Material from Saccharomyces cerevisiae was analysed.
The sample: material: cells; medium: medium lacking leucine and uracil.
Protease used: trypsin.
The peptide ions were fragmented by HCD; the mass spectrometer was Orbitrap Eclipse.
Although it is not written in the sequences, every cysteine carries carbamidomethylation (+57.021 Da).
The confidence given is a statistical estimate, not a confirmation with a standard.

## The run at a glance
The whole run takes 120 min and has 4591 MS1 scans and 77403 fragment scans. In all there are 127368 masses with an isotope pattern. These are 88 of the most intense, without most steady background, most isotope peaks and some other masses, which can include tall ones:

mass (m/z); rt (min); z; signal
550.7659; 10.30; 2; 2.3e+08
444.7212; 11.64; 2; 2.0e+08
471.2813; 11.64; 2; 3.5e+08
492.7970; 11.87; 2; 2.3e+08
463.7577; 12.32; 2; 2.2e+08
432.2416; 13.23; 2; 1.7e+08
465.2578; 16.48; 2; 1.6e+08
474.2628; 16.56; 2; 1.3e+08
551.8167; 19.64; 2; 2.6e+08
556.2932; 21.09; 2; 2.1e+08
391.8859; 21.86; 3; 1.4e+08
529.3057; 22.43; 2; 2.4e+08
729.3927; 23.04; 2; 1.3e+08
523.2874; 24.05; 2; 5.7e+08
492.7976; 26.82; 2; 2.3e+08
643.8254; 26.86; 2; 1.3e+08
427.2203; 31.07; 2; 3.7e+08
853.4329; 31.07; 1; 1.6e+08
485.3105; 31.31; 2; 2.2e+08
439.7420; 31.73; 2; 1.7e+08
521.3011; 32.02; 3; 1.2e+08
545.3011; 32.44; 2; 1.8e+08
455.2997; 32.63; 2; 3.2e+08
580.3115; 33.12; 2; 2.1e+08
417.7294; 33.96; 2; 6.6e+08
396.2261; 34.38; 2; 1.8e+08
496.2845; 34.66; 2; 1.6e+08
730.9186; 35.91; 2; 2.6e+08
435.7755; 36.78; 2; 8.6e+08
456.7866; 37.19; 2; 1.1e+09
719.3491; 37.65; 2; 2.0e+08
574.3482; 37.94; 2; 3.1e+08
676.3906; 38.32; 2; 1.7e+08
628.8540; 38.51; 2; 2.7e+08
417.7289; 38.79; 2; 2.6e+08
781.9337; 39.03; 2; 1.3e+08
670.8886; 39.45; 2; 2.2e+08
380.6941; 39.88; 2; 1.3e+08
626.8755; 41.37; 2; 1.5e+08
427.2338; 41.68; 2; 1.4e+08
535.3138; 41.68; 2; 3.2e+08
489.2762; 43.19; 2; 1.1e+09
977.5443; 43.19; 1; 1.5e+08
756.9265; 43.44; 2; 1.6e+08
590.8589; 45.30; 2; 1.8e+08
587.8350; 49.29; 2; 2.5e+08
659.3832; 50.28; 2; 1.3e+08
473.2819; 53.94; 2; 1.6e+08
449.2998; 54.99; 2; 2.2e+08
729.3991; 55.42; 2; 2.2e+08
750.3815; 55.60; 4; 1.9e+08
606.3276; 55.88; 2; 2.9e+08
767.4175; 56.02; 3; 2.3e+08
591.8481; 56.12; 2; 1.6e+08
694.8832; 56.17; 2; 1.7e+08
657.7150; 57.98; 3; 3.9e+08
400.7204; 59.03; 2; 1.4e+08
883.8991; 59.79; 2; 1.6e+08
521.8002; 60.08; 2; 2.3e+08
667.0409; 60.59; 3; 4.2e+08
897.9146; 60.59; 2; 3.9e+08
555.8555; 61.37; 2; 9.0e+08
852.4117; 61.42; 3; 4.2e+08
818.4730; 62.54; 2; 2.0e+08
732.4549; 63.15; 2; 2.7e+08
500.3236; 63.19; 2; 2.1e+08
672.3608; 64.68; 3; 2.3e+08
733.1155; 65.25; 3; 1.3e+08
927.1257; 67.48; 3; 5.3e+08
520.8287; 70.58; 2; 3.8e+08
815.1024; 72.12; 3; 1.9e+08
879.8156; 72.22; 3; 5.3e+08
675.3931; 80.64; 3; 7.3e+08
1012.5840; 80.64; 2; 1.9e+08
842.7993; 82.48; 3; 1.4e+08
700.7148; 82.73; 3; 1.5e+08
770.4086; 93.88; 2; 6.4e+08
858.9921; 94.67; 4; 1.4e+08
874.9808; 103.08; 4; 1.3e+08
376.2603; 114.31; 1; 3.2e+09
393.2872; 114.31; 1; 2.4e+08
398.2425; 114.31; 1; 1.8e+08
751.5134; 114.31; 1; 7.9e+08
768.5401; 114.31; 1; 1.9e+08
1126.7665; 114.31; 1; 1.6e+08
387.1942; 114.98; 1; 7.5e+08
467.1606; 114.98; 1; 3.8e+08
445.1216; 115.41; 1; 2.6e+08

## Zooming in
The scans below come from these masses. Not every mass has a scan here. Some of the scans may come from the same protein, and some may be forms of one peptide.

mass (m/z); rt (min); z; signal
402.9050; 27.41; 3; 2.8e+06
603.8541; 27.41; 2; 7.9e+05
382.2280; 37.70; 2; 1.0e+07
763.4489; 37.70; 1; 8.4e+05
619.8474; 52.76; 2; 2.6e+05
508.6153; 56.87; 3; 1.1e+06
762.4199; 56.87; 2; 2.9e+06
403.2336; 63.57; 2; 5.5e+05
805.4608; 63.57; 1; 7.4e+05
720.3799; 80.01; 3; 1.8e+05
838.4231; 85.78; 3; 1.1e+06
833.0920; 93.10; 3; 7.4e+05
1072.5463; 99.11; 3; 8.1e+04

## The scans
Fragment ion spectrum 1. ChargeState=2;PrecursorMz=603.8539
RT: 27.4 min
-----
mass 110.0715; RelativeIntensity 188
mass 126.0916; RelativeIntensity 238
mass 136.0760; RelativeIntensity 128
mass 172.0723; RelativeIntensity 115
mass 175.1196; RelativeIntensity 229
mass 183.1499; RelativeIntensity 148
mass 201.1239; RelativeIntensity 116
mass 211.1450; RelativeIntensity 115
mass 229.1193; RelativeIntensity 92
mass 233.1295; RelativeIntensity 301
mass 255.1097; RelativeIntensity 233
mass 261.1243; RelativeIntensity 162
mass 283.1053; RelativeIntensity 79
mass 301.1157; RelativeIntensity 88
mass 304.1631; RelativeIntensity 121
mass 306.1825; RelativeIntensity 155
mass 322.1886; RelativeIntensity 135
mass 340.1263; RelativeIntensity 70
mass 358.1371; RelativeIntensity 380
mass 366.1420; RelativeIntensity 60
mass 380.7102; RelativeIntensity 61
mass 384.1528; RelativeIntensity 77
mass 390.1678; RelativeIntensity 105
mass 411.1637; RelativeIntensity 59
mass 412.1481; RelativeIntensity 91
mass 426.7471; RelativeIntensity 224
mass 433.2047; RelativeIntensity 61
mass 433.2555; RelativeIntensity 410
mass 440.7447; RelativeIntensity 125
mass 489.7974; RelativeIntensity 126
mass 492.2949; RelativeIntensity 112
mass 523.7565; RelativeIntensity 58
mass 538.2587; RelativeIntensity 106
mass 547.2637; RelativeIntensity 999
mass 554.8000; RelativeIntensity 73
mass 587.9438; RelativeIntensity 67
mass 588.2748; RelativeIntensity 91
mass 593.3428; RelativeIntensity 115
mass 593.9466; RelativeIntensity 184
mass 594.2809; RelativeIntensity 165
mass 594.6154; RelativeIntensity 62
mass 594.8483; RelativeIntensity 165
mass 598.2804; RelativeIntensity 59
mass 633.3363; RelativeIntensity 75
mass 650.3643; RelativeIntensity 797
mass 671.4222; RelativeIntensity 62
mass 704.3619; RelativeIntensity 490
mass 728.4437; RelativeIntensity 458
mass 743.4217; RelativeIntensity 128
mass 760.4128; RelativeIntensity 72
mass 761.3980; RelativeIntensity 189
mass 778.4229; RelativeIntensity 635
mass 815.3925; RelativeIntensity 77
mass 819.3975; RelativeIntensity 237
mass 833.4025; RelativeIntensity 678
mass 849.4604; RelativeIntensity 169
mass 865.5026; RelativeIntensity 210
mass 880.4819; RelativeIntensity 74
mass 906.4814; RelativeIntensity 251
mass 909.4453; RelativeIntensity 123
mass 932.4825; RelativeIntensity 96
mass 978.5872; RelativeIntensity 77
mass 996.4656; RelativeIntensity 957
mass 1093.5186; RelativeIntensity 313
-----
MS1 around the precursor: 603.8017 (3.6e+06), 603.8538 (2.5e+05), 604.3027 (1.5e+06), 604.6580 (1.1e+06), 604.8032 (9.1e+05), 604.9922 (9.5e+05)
Fragment annotation:
y1: 175.1196
y5: 671.4222
y6: 728.4437
y7: 865.5026
y7++: 433.2555
y8: 978.5872
y8++: 489.7974
b2: 229.1193
a2: 201.1239
p-H2O++: 594.8483
immonium H: 110.0715
immonium K(ac)-NH3: 126.0916
Candidate: EVLHGNVK(ac)IR
Match confidence: 99%
Also possible: none found
From: Squalene synthase ERG9 (ERG9, P29704)

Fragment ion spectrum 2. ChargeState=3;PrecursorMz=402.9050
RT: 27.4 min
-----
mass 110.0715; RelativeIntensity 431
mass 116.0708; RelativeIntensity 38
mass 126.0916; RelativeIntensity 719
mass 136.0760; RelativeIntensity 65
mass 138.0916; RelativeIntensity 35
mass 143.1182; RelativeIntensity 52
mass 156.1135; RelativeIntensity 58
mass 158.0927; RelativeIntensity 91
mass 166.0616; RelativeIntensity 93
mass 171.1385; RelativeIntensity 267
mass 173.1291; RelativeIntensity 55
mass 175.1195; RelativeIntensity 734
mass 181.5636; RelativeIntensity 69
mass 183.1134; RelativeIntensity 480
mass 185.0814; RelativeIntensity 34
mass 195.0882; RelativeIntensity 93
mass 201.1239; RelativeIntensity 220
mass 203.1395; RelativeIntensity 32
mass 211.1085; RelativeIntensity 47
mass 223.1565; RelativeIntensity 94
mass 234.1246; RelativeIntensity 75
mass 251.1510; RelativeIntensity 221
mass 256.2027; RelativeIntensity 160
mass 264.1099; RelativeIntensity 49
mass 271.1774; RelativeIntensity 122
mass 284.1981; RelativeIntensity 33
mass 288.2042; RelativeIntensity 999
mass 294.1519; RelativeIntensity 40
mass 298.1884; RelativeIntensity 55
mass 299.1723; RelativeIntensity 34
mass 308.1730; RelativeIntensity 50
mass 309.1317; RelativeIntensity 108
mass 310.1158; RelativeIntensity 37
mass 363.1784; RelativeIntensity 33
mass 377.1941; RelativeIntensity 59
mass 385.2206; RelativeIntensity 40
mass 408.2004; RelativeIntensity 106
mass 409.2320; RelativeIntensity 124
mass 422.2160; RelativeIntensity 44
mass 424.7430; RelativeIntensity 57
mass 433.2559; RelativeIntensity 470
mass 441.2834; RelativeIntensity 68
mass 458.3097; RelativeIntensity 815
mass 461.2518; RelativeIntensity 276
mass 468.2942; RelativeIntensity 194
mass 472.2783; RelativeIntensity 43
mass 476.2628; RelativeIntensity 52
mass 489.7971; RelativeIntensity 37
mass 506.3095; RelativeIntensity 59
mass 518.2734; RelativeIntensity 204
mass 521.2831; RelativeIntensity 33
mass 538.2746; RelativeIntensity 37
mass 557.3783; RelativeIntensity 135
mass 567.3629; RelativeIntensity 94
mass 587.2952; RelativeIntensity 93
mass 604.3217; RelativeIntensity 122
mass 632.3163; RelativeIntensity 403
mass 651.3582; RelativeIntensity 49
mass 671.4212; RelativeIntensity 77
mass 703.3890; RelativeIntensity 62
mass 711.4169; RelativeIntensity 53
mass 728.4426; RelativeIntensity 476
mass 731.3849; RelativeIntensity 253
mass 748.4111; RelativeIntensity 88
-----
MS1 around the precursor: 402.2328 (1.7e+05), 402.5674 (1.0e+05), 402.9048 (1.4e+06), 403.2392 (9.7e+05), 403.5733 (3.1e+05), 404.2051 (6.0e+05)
The same neutral mass as scan 1, in a different charge state and at about the same time. The peaks in common include scan 1's y1, y5, y6, y7++ and y8++.
Fragment annotation:
y1: 175.1195
y2: 288.2042
y3: 458.3097
y4: 557.3783
y5: 671.4212
y6: 728.4426
y7++: 433.2559
y8++: 489.7971
y1-NH3: 158.0927
y2-NH3: 271.1774
y3-NH3: 441.2834
y6-NH3: 711.4169
y7-NH3++: 424.7430
b2-H2O: 211.1085
b4-H2O: 461.2518
b5-H2O: 518.2734
b6-H2O: 632.3163
b7-H2O: 731.3849
a2: 201.1239
internal-HG: 195.0882
internal-LH-CO: 223.1565
internal-LH: 251.1510
internal-K(ac)I-CO: 256.2027
internal-K(ac)I: 284.1981
internal-LHG: 308.1730
internal-HGN: 309.1317
internal-HGNV: 408.2004
internal-LHGN: 422.2160
immonium H: 110.0715
immonium K(ac)-NH3: 126.0916
immonium K(ac): 143.1182
Candidate: EVLHGNVK(ac)IR
Match confidence: 99%
Also possible: none found
From: Squalene synthase ERG9 (ERG9, P29704)

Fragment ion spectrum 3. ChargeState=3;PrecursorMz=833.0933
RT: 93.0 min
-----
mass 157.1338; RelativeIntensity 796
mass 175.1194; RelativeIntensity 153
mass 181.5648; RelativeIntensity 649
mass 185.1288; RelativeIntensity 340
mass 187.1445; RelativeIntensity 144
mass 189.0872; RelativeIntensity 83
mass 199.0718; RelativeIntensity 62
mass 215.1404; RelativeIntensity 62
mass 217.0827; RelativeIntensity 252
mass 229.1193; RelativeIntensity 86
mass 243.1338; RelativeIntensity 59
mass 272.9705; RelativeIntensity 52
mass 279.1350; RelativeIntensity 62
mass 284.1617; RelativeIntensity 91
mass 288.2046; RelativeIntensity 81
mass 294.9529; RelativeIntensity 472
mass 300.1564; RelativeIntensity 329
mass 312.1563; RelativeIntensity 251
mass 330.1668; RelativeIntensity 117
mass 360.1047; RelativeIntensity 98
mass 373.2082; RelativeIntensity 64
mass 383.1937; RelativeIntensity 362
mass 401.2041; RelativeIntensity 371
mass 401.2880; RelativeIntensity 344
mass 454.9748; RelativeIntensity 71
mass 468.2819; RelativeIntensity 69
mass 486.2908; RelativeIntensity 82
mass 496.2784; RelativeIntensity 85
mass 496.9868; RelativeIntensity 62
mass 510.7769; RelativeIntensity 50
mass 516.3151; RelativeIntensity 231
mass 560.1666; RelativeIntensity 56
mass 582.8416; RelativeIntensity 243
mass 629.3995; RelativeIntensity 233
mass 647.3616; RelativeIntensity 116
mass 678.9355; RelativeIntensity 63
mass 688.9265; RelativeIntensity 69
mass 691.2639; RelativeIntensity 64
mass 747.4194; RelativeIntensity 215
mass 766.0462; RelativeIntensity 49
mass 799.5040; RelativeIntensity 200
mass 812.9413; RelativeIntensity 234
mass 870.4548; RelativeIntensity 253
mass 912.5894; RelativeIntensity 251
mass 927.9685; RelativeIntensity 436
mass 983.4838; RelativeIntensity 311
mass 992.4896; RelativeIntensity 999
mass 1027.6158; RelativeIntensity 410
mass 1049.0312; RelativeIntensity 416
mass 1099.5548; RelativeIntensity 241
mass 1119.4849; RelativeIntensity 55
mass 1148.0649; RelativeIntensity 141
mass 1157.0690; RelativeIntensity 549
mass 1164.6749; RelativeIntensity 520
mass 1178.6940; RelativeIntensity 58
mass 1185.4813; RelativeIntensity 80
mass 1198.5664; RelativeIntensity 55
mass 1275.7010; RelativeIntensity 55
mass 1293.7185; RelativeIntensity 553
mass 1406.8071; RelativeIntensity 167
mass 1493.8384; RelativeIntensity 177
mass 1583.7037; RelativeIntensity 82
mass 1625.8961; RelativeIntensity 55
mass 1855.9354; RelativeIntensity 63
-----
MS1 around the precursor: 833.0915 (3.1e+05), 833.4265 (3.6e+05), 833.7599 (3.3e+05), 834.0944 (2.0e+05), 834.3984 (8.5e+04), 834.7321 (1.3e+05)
Fragment annotation:
y1: 175.1194
y2: 288.2046
y3: 401.2880
y4: 516.3151
y5: 629.3995
y6: 799.5040
y7: 912.5894
y8: 1027.6158
y9: 1164.6749
y9++: 582.8416
y10: 1293.7185
y10++: 647.3616
y11: 1406.8071
y12: 1493.8384
y12++: 747.4194
y13++: 812.9413
y14++: 870.4548
y15++: 927.9685
y16++: 992.4896
y17++: 1049.0312
y18++: 1099.5548
y19++: 1157.0690
b2: 185.1288
b3: 300.1564
b4: 401.2041
y10-H2O: 1275.7010
y16-H2O++: 983.4838
y19-H2O++: 1148.0649
b4-H2O: 383.1937
b5-H2O: 496.2784
a2: 157.1338
a4: 373.2082
internal-TI-CO: 187.1445
internal-DT-CO: 189.0872
internal-DT-H2O: 199.0718
internal-TI: 215.1404
internal-DT: 217.0827
internal-LD: 229.1193
internal-IE: 243.1338
internal-LDT-H2O: 312.1563
internal-LDT: 330.1668
internal-EDD: 360.1047
Candidate: ALDTIEDDMSIEHDLK(ac)IDLLR
Match confidence: 99%
Also possible: none found
From: Squalene synthase ERG9 (ERG9, P29704)

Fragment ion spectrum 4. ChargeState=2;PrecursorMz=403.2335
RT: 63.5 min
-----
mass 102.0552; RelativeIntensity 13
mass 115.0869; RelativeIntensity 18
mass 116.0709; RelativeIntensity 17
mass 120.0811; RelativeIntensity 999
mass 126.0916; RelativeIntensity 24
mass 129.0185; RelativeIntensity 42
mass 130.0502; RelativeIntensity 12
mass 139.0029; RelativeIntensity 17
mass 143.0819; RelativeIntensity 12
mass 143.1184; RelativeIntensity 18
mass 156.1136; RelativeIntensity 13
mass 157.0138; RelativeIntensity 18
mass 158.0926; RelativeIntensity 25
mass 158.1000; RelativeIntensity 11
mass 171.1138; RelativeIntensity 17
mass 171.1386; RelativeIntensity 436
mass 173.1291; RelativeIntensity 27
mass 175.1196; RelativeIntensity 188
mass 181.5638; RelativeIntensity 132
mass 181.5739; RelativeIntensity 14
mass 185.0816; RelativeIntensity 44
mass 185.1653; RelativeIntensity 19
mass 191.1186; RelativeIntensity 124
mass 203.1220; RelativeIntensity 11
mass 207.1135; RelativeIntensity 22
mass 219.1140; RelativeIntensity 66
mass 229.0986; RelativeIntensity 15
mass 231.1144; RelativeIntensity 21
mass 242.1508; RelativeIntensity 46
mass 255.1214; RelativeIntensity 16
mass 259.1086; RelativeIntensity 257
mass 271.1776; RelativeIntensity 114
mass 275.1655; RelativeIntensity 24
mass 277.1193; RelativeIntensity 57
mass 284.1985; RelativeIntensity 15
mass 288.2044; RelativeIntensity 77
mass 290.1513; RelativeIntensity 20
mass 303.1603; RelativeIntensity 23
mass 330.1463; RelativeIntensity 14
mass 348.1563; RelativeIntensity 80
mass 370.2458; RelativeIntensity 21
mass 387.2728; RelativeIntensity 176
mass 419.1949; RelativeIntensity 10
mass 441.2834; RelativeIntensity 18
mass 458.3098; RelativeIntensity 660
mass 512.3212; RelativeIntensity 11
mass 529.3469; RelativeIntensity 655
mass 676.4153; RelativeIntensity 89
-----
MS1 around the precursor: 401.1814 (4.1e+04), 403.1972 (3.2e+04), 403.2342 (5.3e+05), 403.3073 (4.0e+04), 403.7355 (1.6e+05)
Fragment annotation:
y1: 175.1196
y2: 288.2044
y3: 387.2728
y4: 458.3098
y5: 529.3469
y6: 676.4153
b1: 130.0502
b2: 277.1193
b3: 348.1563
b4: 419.1949
y1-NH3: 158.0926
y2-NH3: 271.1776
y3-NH3: 370.2458
y4-NH3: 441.2834
y5-NH3: 512.3212
b2-H2O: 259.1086
b3-H2O: 330.1463
a1: 102.0552
internal-AA-CO: 115.0869
internal-AA: 143.0819
internal-AV-CO: 143.1184
internal-AV: 171.1138
internal-FA-CO: 191.1186
internal-FA: 219.1140
internal-AAV: 242.1508
internal-AVI: 284.1985
internal-FAA: 290.1513
immonium F: 120.0811
Candidate: (ac)-SFAAVIR
Match confidence: 90%
Also possible: none found
From: Squalene synthase ERG9 (ERG9, P29704)

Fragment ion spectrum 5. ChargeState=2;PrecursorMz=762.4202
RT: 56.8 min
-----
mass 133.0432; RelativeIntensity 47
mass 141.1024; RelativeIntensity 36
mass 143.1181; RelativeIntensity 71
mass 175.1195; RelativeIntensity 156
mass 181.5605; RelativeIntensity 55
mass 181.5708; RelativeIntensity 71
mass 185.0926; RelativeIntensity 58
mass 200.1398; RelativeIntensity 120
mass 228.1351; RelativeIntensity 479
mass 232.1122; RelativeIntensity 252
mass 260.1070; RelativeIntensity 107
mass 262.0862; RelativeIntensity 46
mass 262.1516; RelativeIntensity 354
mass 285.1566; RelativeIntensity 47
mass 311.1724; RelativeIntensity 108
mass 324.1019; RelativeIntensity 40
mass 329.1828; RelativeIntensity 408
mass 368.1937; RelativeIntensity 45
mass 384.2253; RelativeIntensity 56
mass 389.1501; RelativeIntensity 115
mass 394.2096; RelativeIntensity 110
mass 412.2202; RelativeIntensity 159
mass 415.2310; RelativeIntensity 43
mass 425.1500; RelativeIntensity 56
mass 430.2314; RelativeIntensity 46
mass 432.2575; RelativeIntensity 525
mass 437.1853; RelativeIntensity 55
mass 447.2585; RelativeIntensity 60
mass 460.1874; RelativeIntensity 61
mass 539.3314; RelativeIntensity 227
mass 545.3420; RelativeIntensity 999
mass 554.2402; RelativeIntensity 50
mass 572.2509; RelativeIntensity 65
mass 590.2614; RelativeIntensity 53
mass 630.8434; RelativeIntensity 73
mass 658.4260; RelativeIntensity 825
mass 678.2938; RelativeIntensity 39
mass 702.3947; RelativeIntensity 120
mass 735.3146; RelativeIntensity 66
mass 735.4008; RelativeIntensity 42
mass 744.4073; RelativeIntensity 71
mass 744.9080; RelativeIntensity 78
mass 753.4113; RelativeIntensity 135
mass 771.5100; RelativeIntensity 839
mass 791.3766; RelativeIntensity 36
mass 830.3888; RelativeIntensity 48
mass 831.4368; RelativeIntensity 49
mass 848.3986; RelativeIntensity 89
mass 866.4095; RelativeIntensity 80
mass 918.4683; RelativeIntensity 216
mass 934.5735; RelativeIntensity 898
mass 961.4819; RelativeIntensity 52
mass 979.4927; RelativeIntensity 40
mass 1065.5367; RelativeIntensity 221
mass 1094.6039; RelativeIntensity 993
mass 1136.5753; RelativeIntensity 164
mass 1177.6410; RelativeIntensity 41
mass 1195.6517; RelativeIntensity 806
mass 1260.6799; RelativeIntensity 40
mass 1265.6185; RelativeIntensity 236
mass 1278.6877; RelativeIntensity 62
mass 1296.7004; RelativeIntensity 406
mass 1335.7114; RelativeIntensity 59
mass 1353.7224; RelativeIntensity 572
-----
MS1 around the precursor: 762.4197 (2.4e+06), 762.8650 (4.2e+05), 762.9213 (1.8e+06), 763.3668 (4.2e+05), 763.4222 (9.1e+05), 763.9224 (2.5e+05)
Fragment annotation:
y1: 175.1195
y2: 262.1516
y3: 432.2575
y4: 545.3420
y5: 658.4260
y6: 771.5100
y7: 934.5735
y8: 1094.6039
y9: 1195.6517
y10: 1296.7004
y11: 1353.7224
b2: 228.1351
b3: 329.1828
b4: 430.2314
b5: 590.2614
b7: 866.4095
b8: 979.4927
y3-NH3: 415.2310
y9-H2O: 1177.6410
y10-H2O: 1278.6877
y11-H2O: 1335.7114
b3-H2O: 311.1724
b4-H2O: 412.2202
b5-H2O: 572.2509
b6-H2O: 735.3146
b7-H2O: 848.3986
b8-H2O: 961.4819
a1: 143.1181
a2: 200.1398
p-H2O++: 753.4113
internal-TC: 262.0862
internal-CY: 324.1019
internal-TCY: 425.1500
internal-CYL: 437.1853
immonium C(cam): 133.0432
Candidate: K(ac)GTTCYLILK(ac)SR
Match confidence: 90%
Also possible: none found
From: Squalene synthase ERG9 (ERG9, P29704)

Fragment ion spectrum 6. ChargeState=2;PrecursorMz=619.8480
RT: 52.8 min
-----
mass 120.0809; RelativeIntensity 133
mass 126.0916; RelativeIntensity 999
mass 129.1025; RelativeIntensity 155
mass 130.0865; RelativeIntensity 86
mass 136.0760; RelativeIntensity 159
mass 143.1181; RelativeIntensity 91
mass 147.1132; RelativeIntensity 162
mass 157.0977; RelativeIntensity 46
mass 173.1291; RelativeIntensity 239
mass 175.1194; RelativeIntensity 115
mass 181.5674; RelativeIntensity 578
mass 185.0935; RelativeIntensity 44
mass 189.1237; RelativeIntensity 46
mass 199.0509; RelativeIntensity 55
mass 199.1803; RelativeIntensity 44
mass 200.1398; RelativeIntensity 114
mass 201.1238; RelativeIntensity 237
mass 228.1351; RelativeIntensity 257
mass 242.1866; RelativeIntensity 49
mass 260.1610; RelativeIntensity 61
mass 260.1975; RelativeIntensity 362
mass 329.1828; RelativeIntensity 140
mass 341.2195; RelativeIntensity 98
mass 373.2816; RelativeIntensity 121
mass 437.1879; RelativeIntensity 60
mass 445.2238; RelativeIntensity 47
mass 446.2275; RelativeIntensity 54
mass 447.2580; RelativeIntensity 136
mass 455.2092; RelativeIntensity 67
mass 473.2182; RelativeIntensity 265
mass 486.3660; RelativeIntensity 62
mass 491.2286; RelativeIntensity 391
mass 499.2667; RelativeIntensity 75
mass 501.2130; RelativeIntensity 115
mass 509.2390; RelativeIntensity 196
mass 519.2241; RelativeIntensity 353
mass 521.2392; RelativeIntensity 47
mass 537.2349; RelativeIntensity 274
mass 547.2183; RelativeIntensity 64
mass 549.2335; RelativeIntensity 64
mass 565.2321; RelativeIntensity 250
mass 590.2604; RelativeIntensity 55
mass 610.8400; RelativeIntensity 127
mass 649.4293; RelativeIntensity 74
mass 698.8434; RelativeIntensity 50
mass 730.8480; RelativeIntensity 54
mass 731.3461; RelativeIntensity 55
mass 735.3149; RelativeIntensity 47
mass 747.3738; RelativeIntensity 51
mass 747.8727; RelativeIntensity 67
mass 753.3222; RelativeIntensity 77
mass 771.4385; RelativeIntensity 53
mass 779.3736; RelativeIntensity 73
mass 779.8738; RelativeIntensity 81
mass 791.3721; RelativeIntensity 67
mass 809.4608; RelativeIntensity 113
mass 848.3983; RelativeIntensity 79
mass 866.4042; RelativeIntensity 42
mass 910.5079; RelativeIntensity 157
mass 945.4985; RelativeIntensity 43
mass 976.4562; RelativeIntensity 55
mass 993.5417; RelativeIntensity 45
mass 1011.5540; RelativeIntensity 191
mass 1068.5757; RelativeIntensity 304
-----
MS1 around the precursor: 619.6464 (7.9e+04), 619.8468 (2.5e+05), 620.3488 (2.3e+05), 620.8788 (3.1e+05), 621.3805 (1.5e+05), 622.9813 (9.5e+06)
Compared with scan 5, this peptide measures about 285.14 Da lighter. Recurring here: scan 5's b2, b3, b5 and b7. Moved by the same mass: scan 5's y3 to 147.1132 (y1 here), y4 to 260.1975 (y2 here), y5 to 373.2816 (y3 here), y6 to 486.3660 (y4 here), y7 to 649.4293 (y5 here).
Fragment annotation:
y1: 147.1132
y2: 260.1975
y3: 373.2816
y4: 486.3660
y5: 649.4293
y6: 809.4608
y7: 910.5079
y8: 1011.5540
y9: 1068.5757
b2: 228.1351
b3: 329.1828
b5: 590.2604
b6: 753.3222
b7: 866.4042
y1-H2O: 129.1025
y1-NH3: 130.0865
y2-H2O: 242.1866
y8-H2O: 993.5417
b6-H2O: 735.3149
b7-H2O: 848.3983
a1: 143.1181
a2: 200.1398
p-H2O++: 610.8400
internal-CYL: 437.1879
immonium K(ac)-NH3: 126.0916
immonium Y: 136.0760
Candidate: K(ac)GTTCYLILK
Match confidence: 95%
Also possible: none found
From: Squalene synthase ERG9 (ERG9, P29704)

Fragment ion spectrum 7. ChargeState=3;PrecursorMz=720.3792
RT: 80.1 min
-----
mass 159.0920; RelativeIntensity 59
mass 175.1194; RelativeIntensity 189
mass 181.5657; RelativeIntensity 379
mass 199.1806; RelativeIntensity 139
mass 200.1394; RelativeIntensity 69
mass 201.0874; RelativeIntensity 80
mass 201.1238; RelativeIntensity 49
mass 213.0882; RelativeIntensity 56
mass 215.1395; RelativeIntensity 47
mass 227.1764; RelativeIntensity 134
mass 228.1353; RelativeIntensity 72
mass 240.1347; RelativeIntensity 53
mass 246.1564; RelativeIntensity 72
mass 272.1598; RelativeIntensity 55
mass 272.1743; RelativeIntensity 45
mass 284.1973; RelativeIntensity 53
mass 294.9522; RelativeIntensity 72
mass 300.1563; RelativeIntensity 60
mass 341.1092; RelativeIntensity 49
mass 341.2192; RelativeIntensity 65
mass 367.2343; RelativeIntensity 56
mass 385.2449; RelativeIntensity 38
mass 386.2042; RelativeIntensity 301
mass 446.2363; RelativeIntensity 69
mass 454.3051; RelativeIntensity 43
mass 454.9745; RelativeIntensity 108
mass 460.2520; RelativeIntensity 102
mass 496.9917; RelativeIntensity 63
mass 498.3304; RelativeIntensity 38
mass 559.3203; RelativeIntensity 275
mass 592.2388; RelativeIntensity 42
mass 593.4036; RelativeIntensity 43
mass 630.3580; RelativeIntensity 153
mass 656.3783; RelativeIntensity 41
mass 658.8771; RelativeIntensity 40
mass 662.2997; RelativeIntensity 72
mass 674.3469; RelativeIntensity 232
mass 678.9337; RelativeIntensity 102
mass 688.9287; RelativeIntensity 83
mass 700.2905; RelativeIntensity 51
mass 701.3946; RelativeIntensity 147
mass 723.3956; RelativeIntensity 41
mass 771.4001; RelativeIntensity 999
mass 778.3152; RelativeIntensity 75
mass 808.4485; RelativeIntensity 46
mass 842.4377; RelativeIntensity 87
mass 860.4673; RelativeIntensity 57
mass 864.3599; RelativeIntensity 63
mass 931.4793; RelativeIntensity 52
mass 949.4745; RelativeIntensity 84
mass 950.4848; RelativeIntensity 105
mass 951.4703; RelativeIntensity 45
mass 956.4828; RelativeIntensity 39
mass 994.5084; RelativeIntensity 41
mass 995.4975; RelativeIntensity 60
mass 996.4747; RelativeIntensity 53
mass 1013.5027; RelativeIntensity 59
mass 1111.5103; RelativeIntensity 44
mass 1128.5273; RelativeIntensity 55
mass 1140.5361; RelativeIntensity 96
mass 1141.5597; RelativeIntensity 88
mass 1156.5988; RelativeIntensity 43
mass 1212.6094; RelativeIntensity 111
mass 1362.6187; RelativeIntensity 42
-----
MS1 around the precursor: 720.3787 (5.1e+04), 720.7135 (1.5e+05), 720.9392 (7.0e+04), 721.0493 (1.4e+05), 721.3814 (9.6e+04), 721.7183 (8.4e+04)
Fragment annotation:
y1: 175.1194
y3: 460.2520
y4: 559.3203
y5: 674.3469
y6: 771.4001
y6++: 386.2042
y7: 842.4377
y8: 956.4828
y9: 1013.5027
y10: 1128.5273
y12: 1362.6187
b2: 227.1764
y9-H2O: 995.4975
y9-NH3: 996.4747
y10-NH3: 1111.5103
b5-H2O: 593.4036
a2: 199.1806
internal-PD: 213.0882
internal-LT: 215.1395
internal-TK(ac): 272.1598
internal-LTK(ac)-H2O: 367.2343
internal-LTK(ac): 385.2449
internal-LLTK(ac): 498.3304
immonium W: 159.0920
Candidate: LLLTK(ac)WSFDGNAPDVK(ac)DR
Match confidence: 90%
Also possible: none found
From: Squalene synthase ERG9 (ERG9, P29704)

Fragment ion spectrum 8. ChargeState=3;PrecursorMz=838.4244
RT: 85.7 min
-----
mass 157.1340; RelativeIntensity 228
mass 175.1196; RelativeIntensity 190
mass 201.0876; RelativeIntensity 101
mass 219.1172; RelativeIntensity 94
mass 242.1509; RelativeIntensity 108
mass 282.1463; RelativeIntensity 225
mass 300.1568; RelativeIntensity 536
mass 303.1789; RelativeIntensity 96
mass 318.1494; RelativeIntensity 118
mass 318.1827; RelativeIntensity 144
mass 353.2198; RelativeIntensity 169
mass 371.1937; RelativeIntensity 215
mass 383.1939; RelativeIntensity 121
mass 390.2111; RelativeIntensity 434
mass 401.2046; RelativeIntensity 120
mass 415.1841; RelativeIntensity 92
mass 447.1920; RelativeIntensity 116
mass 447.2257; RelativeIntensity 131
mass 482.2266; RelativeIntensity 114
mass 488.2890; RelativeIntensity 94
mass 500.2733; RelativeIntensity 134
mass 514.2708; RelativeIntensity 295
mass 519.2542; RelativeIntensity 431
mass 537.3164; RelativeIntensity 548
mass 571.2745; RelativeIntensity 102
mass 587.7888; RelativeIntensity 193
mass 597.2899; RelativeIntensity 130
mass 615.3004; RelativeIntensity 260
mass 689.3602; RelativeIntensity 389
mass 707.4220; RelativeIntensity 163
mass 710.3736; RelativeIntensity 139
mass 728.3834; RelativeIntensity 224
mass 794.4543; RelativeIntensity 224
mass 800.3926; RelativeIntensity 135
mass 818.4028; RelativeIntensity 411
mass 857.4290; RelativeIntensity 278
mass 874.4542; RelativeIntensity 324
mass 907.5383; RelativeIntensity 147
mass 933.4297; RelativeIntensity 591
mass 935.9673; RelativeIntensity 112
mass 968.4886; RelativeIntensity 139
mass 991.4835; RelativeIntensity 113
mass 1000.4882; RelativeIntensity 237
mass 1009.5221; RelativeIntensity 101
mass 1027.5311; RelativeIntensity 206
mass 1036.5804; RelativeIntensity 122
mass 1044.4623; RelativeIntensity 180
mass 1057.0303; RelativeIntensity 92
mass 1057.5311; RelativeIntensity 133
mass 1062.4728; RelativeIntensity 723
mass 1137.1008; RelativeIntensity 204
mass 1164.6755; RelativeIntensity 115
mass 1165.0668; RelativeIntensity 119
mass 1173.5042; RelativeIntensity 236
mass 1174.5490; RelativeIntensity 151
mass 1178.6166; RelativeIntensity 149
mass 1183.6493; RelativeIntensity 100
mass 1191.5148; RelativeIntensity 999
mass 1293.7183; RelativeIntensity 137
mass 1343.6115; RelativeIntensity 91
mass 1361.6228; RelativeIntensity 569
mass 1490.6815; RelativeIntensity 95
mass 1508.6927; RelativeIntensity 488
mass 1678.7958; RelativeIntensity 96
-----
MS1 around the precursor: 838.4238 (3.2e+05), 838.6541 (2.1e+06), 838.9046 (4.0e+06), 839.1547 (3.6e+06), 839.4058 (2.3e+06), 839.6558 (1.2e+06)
Compared with scan 3, the neutral mass is about 15.99 Da heavier. Recurring here: that scan's b3, b4, y1, y9 and y10. Moved by the same mass, divided by the ion's charge: that scan's y15++ to 935.9673, y16++ to 1000.4882, y17++ to 1057.0303, y19++ to 1165.0668.
Fragment annotation:
y1: 175.1196
y9: 1164.6755
y10: 1293.7183
y15++: 935.9673
y16++: 1000.4882
y17++: 1057.0303
y19++: 1165.0668
b3: 300.1568
b4: 401.2046
y16-CH4SO++: 968.4886
y16-H2O++: 991.4835
b3-H2O: 282.1463
b4-H2O: 383.1939
a2: 157.1340
y17++ isotope: 1057.5311
Candidate: ALDTIEDDM(ox)SIEHDLK(ac)IDLLR
Match confidence: 90%
Also possible: none found
From: Squalene synthase ERG9 (ERG9, P29704)

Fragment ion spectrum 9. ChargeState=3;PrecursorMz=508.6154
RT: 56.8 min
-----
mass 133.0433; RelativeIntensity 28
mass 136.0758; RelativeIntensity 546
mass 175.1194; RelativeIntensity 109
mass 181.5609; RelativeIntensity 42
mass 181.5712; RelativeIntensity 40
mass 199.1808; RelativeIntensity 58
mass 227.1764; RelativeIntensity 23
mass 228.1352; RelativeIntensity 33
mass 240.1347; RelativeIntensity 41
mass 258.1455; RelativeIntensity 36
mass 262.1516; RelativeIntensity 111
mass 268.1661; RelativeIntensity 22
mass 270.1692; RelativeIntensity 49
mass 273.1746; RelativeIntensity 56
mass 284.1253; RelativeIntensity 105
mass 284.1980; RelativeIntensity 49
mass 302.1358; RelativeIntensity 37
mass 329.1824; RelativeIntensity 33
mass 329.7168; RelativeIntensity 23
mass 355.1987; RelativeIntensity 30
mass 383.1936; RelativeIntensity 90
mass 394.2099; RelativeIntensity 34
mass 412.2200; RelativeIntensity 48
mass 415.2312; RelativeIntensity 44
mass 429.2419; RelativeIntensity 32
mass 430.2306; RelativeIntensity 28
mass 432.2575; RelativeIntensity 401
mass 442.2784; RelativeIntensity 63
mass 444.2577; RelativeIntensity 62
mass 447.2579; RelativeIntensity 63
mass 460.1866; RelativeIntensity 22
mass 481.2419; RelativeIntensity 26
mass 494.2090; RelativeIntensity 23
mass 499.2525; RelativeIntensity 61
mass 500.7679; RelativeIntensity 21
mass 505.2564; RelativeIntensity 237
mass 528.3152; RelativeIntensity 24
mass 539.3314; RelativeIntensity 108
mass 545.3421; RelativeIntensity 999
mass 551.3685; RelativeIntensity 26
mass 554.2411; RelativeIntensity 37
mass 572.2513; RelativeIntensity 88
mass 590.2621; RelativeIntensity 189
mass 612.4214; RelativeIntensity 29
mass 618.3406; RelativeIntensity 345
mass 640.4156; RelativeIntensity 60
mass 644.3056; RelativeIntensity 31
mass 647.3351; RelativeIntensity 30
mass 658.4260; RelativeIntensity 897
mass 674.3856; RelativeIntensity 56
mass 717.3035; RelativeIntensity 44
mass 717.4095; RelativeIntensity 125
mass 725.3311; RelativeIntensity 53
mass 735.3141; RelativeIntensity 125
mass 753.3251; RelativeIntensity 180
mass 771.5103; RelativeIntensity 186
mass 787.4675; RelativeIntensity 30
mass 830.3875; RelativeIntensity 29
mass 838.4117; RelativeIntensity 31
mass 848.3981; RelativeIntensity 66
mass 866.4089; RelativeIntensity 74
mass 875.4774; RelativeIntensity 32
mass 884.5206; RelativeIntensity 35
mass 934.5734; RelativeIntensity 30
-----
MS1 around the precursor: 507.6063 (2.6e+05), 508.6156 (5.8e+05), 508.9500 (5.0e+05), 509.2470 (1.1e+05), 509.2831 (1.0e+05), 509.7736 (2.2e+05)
Same neutral mass as scan 5, in a different charge state and at about the same time. Shared peaks include that scan's b7, y1, y2, y3, y4, y5, y6 and y7.
Fragment annotation:
y1: 175.1194
y2: 262.1516
y3: 432.2575
y4: 545.3421
y4++: 273.1746
y5: 658.4260
y5++: 329.7168
y6: 771.5103
y7: 934.5734
b2: 228.1352
b3: 329.1824
b4: 430.2306
b5: 590.2621
b6: 753.3251
b7: 866.4089
y3-NH3: 415.2312
y4-NH3: 528.3152
y5-H2O: 640.4156
b4-H2O: 412.2200
b5-H2O: 572.2513
b6-H2O: 735.3141
b7-H2O: 848.3981
b8-H2O++: 481.2419
a6: 725.3311
a7: 838.4117
internal-LI-CO: 199.1808
internal-LI: 227.1764
internal-K(ac)S-H2O: 240.1347
internal-K(ac)S: 258.1455
internal-LK(ac): 284.1980
immonium C(cam): 133.0433
immonium Y: 136.0758
Candidate: K(ac)GTTCYLILK(ac)SR
Match confidence: 85%
Also possible: none found
From: Squalene synthase ERG9 (ERG9, P29704)

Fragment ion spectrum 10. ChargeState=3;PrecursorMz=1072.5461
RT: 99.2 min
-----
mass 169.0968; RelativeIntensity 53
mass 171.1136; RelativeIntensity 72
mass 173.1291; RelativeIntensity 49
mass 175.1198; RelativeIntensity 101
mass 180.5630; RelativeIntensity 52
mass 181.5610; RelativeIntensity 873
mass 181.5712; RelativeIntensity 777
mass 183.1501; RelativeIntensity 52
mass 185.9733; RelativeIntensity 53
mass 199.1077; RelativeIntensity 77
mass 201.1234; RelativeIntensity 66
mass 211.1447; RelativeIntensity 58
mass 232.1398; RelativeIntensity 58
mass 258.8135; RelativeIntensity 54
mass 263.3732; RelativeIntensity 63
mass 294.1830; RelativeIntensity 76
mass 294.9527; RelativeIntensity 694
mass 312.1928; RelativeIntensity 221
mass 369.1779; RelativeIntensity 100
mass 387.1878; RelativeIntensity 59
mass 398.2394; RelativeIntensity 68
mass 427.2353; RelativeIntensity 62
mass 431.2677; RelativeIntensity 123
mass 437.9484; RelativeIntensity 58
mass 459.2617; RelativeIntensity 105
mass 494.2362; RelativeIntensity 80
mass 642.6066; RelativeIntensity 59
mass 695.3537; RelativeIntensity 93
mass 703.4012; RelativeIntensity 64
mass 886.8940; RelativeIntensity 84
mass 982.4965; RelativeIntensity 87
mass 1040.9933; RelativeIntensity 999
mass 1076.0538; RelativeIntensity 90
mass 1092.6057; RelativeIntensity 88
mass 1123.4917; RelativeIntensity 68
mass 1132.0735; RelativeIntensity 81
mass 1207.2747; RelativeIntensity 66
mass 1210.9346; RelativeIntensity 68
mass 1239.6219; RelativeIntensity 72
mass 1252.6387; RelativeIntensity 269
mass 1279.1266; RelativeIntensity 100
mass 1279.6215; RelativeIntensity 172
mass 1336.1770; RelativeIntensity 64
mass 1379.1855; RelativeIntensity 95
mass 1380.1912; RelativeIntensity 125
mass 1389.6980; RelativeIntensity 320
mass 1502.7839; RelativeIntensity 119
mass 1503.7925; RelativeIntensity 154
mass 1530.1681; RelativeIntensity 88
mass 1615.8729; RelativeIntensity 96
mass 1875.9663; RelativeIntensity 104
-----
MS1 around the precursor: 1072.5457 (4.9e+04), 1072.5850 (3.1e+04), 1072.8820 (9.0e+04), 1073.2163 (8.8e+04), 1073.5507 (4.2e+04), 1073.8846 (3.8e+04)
Fragment annotation:
y1: 175.1198
y9: 1092.6057
y10: 1252.6387
y11: 1389.6980
y11++: 695.3537
y12: 1502.7839
y13: 1615.8729
y18++: 1076.0538
y21++: 1279.1266
y23++: 1379.1855
b2: 199.1077
b3: 312.1928
b4: 459.2617
b17++: 982.4965
b3-H2O: 294.1830
a2: 171.1136
a4: 431.2677
y21++ isotope: 1279.6215
y12 isotope: 1503.7925
Candidate: TPLFSIYDQSTSPYLLHCFELLNLTSR
Match confidence: 99%
Also possible: none found
From: Squalene synthase ERG9 (ERG9, P29704)

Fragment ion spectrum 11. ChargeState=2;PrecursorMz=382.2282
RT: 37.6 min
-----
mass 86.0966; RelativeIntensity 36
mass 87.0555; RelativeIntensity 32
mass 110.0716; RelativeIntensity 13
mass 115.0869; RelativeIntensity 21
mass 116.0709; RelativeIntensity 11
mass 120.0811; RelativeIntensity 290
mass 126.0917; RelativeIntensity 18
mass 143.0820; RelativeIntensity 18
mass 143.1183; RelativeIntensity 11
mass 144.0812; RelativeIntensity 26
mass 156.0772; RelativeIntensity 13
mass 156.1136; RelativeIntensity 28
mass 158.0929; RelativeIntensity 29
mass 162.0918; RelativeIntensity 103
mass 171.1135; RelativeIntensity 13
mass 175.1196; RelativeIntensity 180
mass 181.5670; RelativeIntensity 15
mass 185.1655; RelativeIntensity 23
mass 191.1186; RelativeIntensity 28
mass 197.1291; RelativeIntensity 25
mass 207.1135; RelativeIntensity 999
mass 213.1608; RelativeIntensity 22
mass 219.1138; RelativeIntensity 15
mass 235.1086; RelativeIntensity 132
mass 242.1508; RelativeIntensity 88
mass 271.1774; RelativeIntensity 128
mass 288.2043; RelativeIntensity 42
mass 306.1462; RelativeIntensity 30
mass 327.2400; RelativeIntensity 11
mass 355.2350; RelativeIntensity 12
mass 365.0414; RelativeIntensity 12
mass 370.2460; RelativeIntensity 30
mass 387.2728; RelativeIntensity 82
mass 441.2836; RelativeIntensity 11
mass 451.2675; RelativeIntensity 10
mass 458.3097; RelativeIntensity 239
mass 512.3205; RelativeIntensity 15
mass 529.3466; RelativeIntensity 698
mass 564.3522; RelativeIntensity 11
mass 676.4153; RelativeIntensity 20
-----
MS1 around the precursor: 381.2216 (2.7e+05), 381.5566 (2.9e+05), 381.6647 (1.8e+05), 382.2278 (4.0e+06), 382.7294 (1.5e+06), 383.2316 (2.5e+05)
Relative to scan 4, the neutral mass is about 42.01 Da lighter. The peaks in common include that scan's y1, y2, y3, y4, y5 and y6. Shifted by that mass: that scan's b2 to 235.1086, b3 to 306.1462.
Fragment annotation:
y1: 175.1196
y2: 288.2043
y3: 387.2728
y4: 458.3097
y5: 529.3466
y6: 676.4153
b2: 235.1086
b3: 306.1462
y1-NH3: 158.0929
y2-NH3: 271.1774
y3-NH3: 370.2460
y4-NH3: 441.2836
y5-NH3: 512.3205
a2: 207.1135
internal-AA-CO: 115.0869
internal-AA: 143.0820
internal-AV-CO: 143.1183
internal-AV: 171.1135
internal-VI-CO: 185.1655
internal-FA-CO: 191.1186
internal-VI: 213.1608
internal-FA: 219.1138
internal-AAV: 242.1508
internal-AAVI: 355.2350
immonium L/I: 86.0966
immonium F: 120.0811
Candidate: SFAAVIR
Match confidence: 99%
Also possible: none found
From: Squalene synthase ERG9 (ERG9, P29704)

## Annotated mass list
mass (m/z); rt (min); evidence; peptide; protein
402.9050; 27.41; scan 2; EVLHGNVK(ac)IR; ERG9
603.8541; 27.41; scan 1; EVLHGNVK(ac)IR; ERG9
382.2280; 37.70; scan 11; SFAAVIR; ERG9
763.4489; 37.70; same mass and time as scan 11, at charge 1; SFAAVIR; ERG9
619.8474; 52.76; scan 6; K(ac)GTTCYLILK; ERG9
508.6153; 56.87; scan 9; K(ac)GTTCYLILK(ac)SR; ERG9
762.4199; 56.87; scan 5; K(ac)GTTCYLILK(ac)SR; ERG9
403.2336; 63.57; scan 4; (ac)-SFAAVIR; ERG9
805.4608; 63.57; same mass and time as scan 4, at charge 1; (ac)-SFAAVIR; ERG9
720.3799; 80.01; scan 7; LLLTK(ac)WSFDGNAPDVK(ac)DR; ERG9
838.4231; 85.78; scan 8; ALDTIEDDM(ox)SIEHDLK(ac)IDLLR; ERG9
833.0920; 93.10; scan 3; ALDTIEDDMSIEHDLK(ac)IDLLR; ERG9
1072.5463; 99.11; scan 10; TPLFSIYDQSTSPYLLHCFELLNLTSR; ERG9

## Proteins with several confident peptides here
- Scans 1, 2, 3, 4, 5, 6, 7, 8, 9, 10 and 11: 7 peptides of Squalene synthase ERG9 (ERG9, P29704). These scans cover residues 25-58, 77-97, 103-120 and 315-336 of its 444 residues.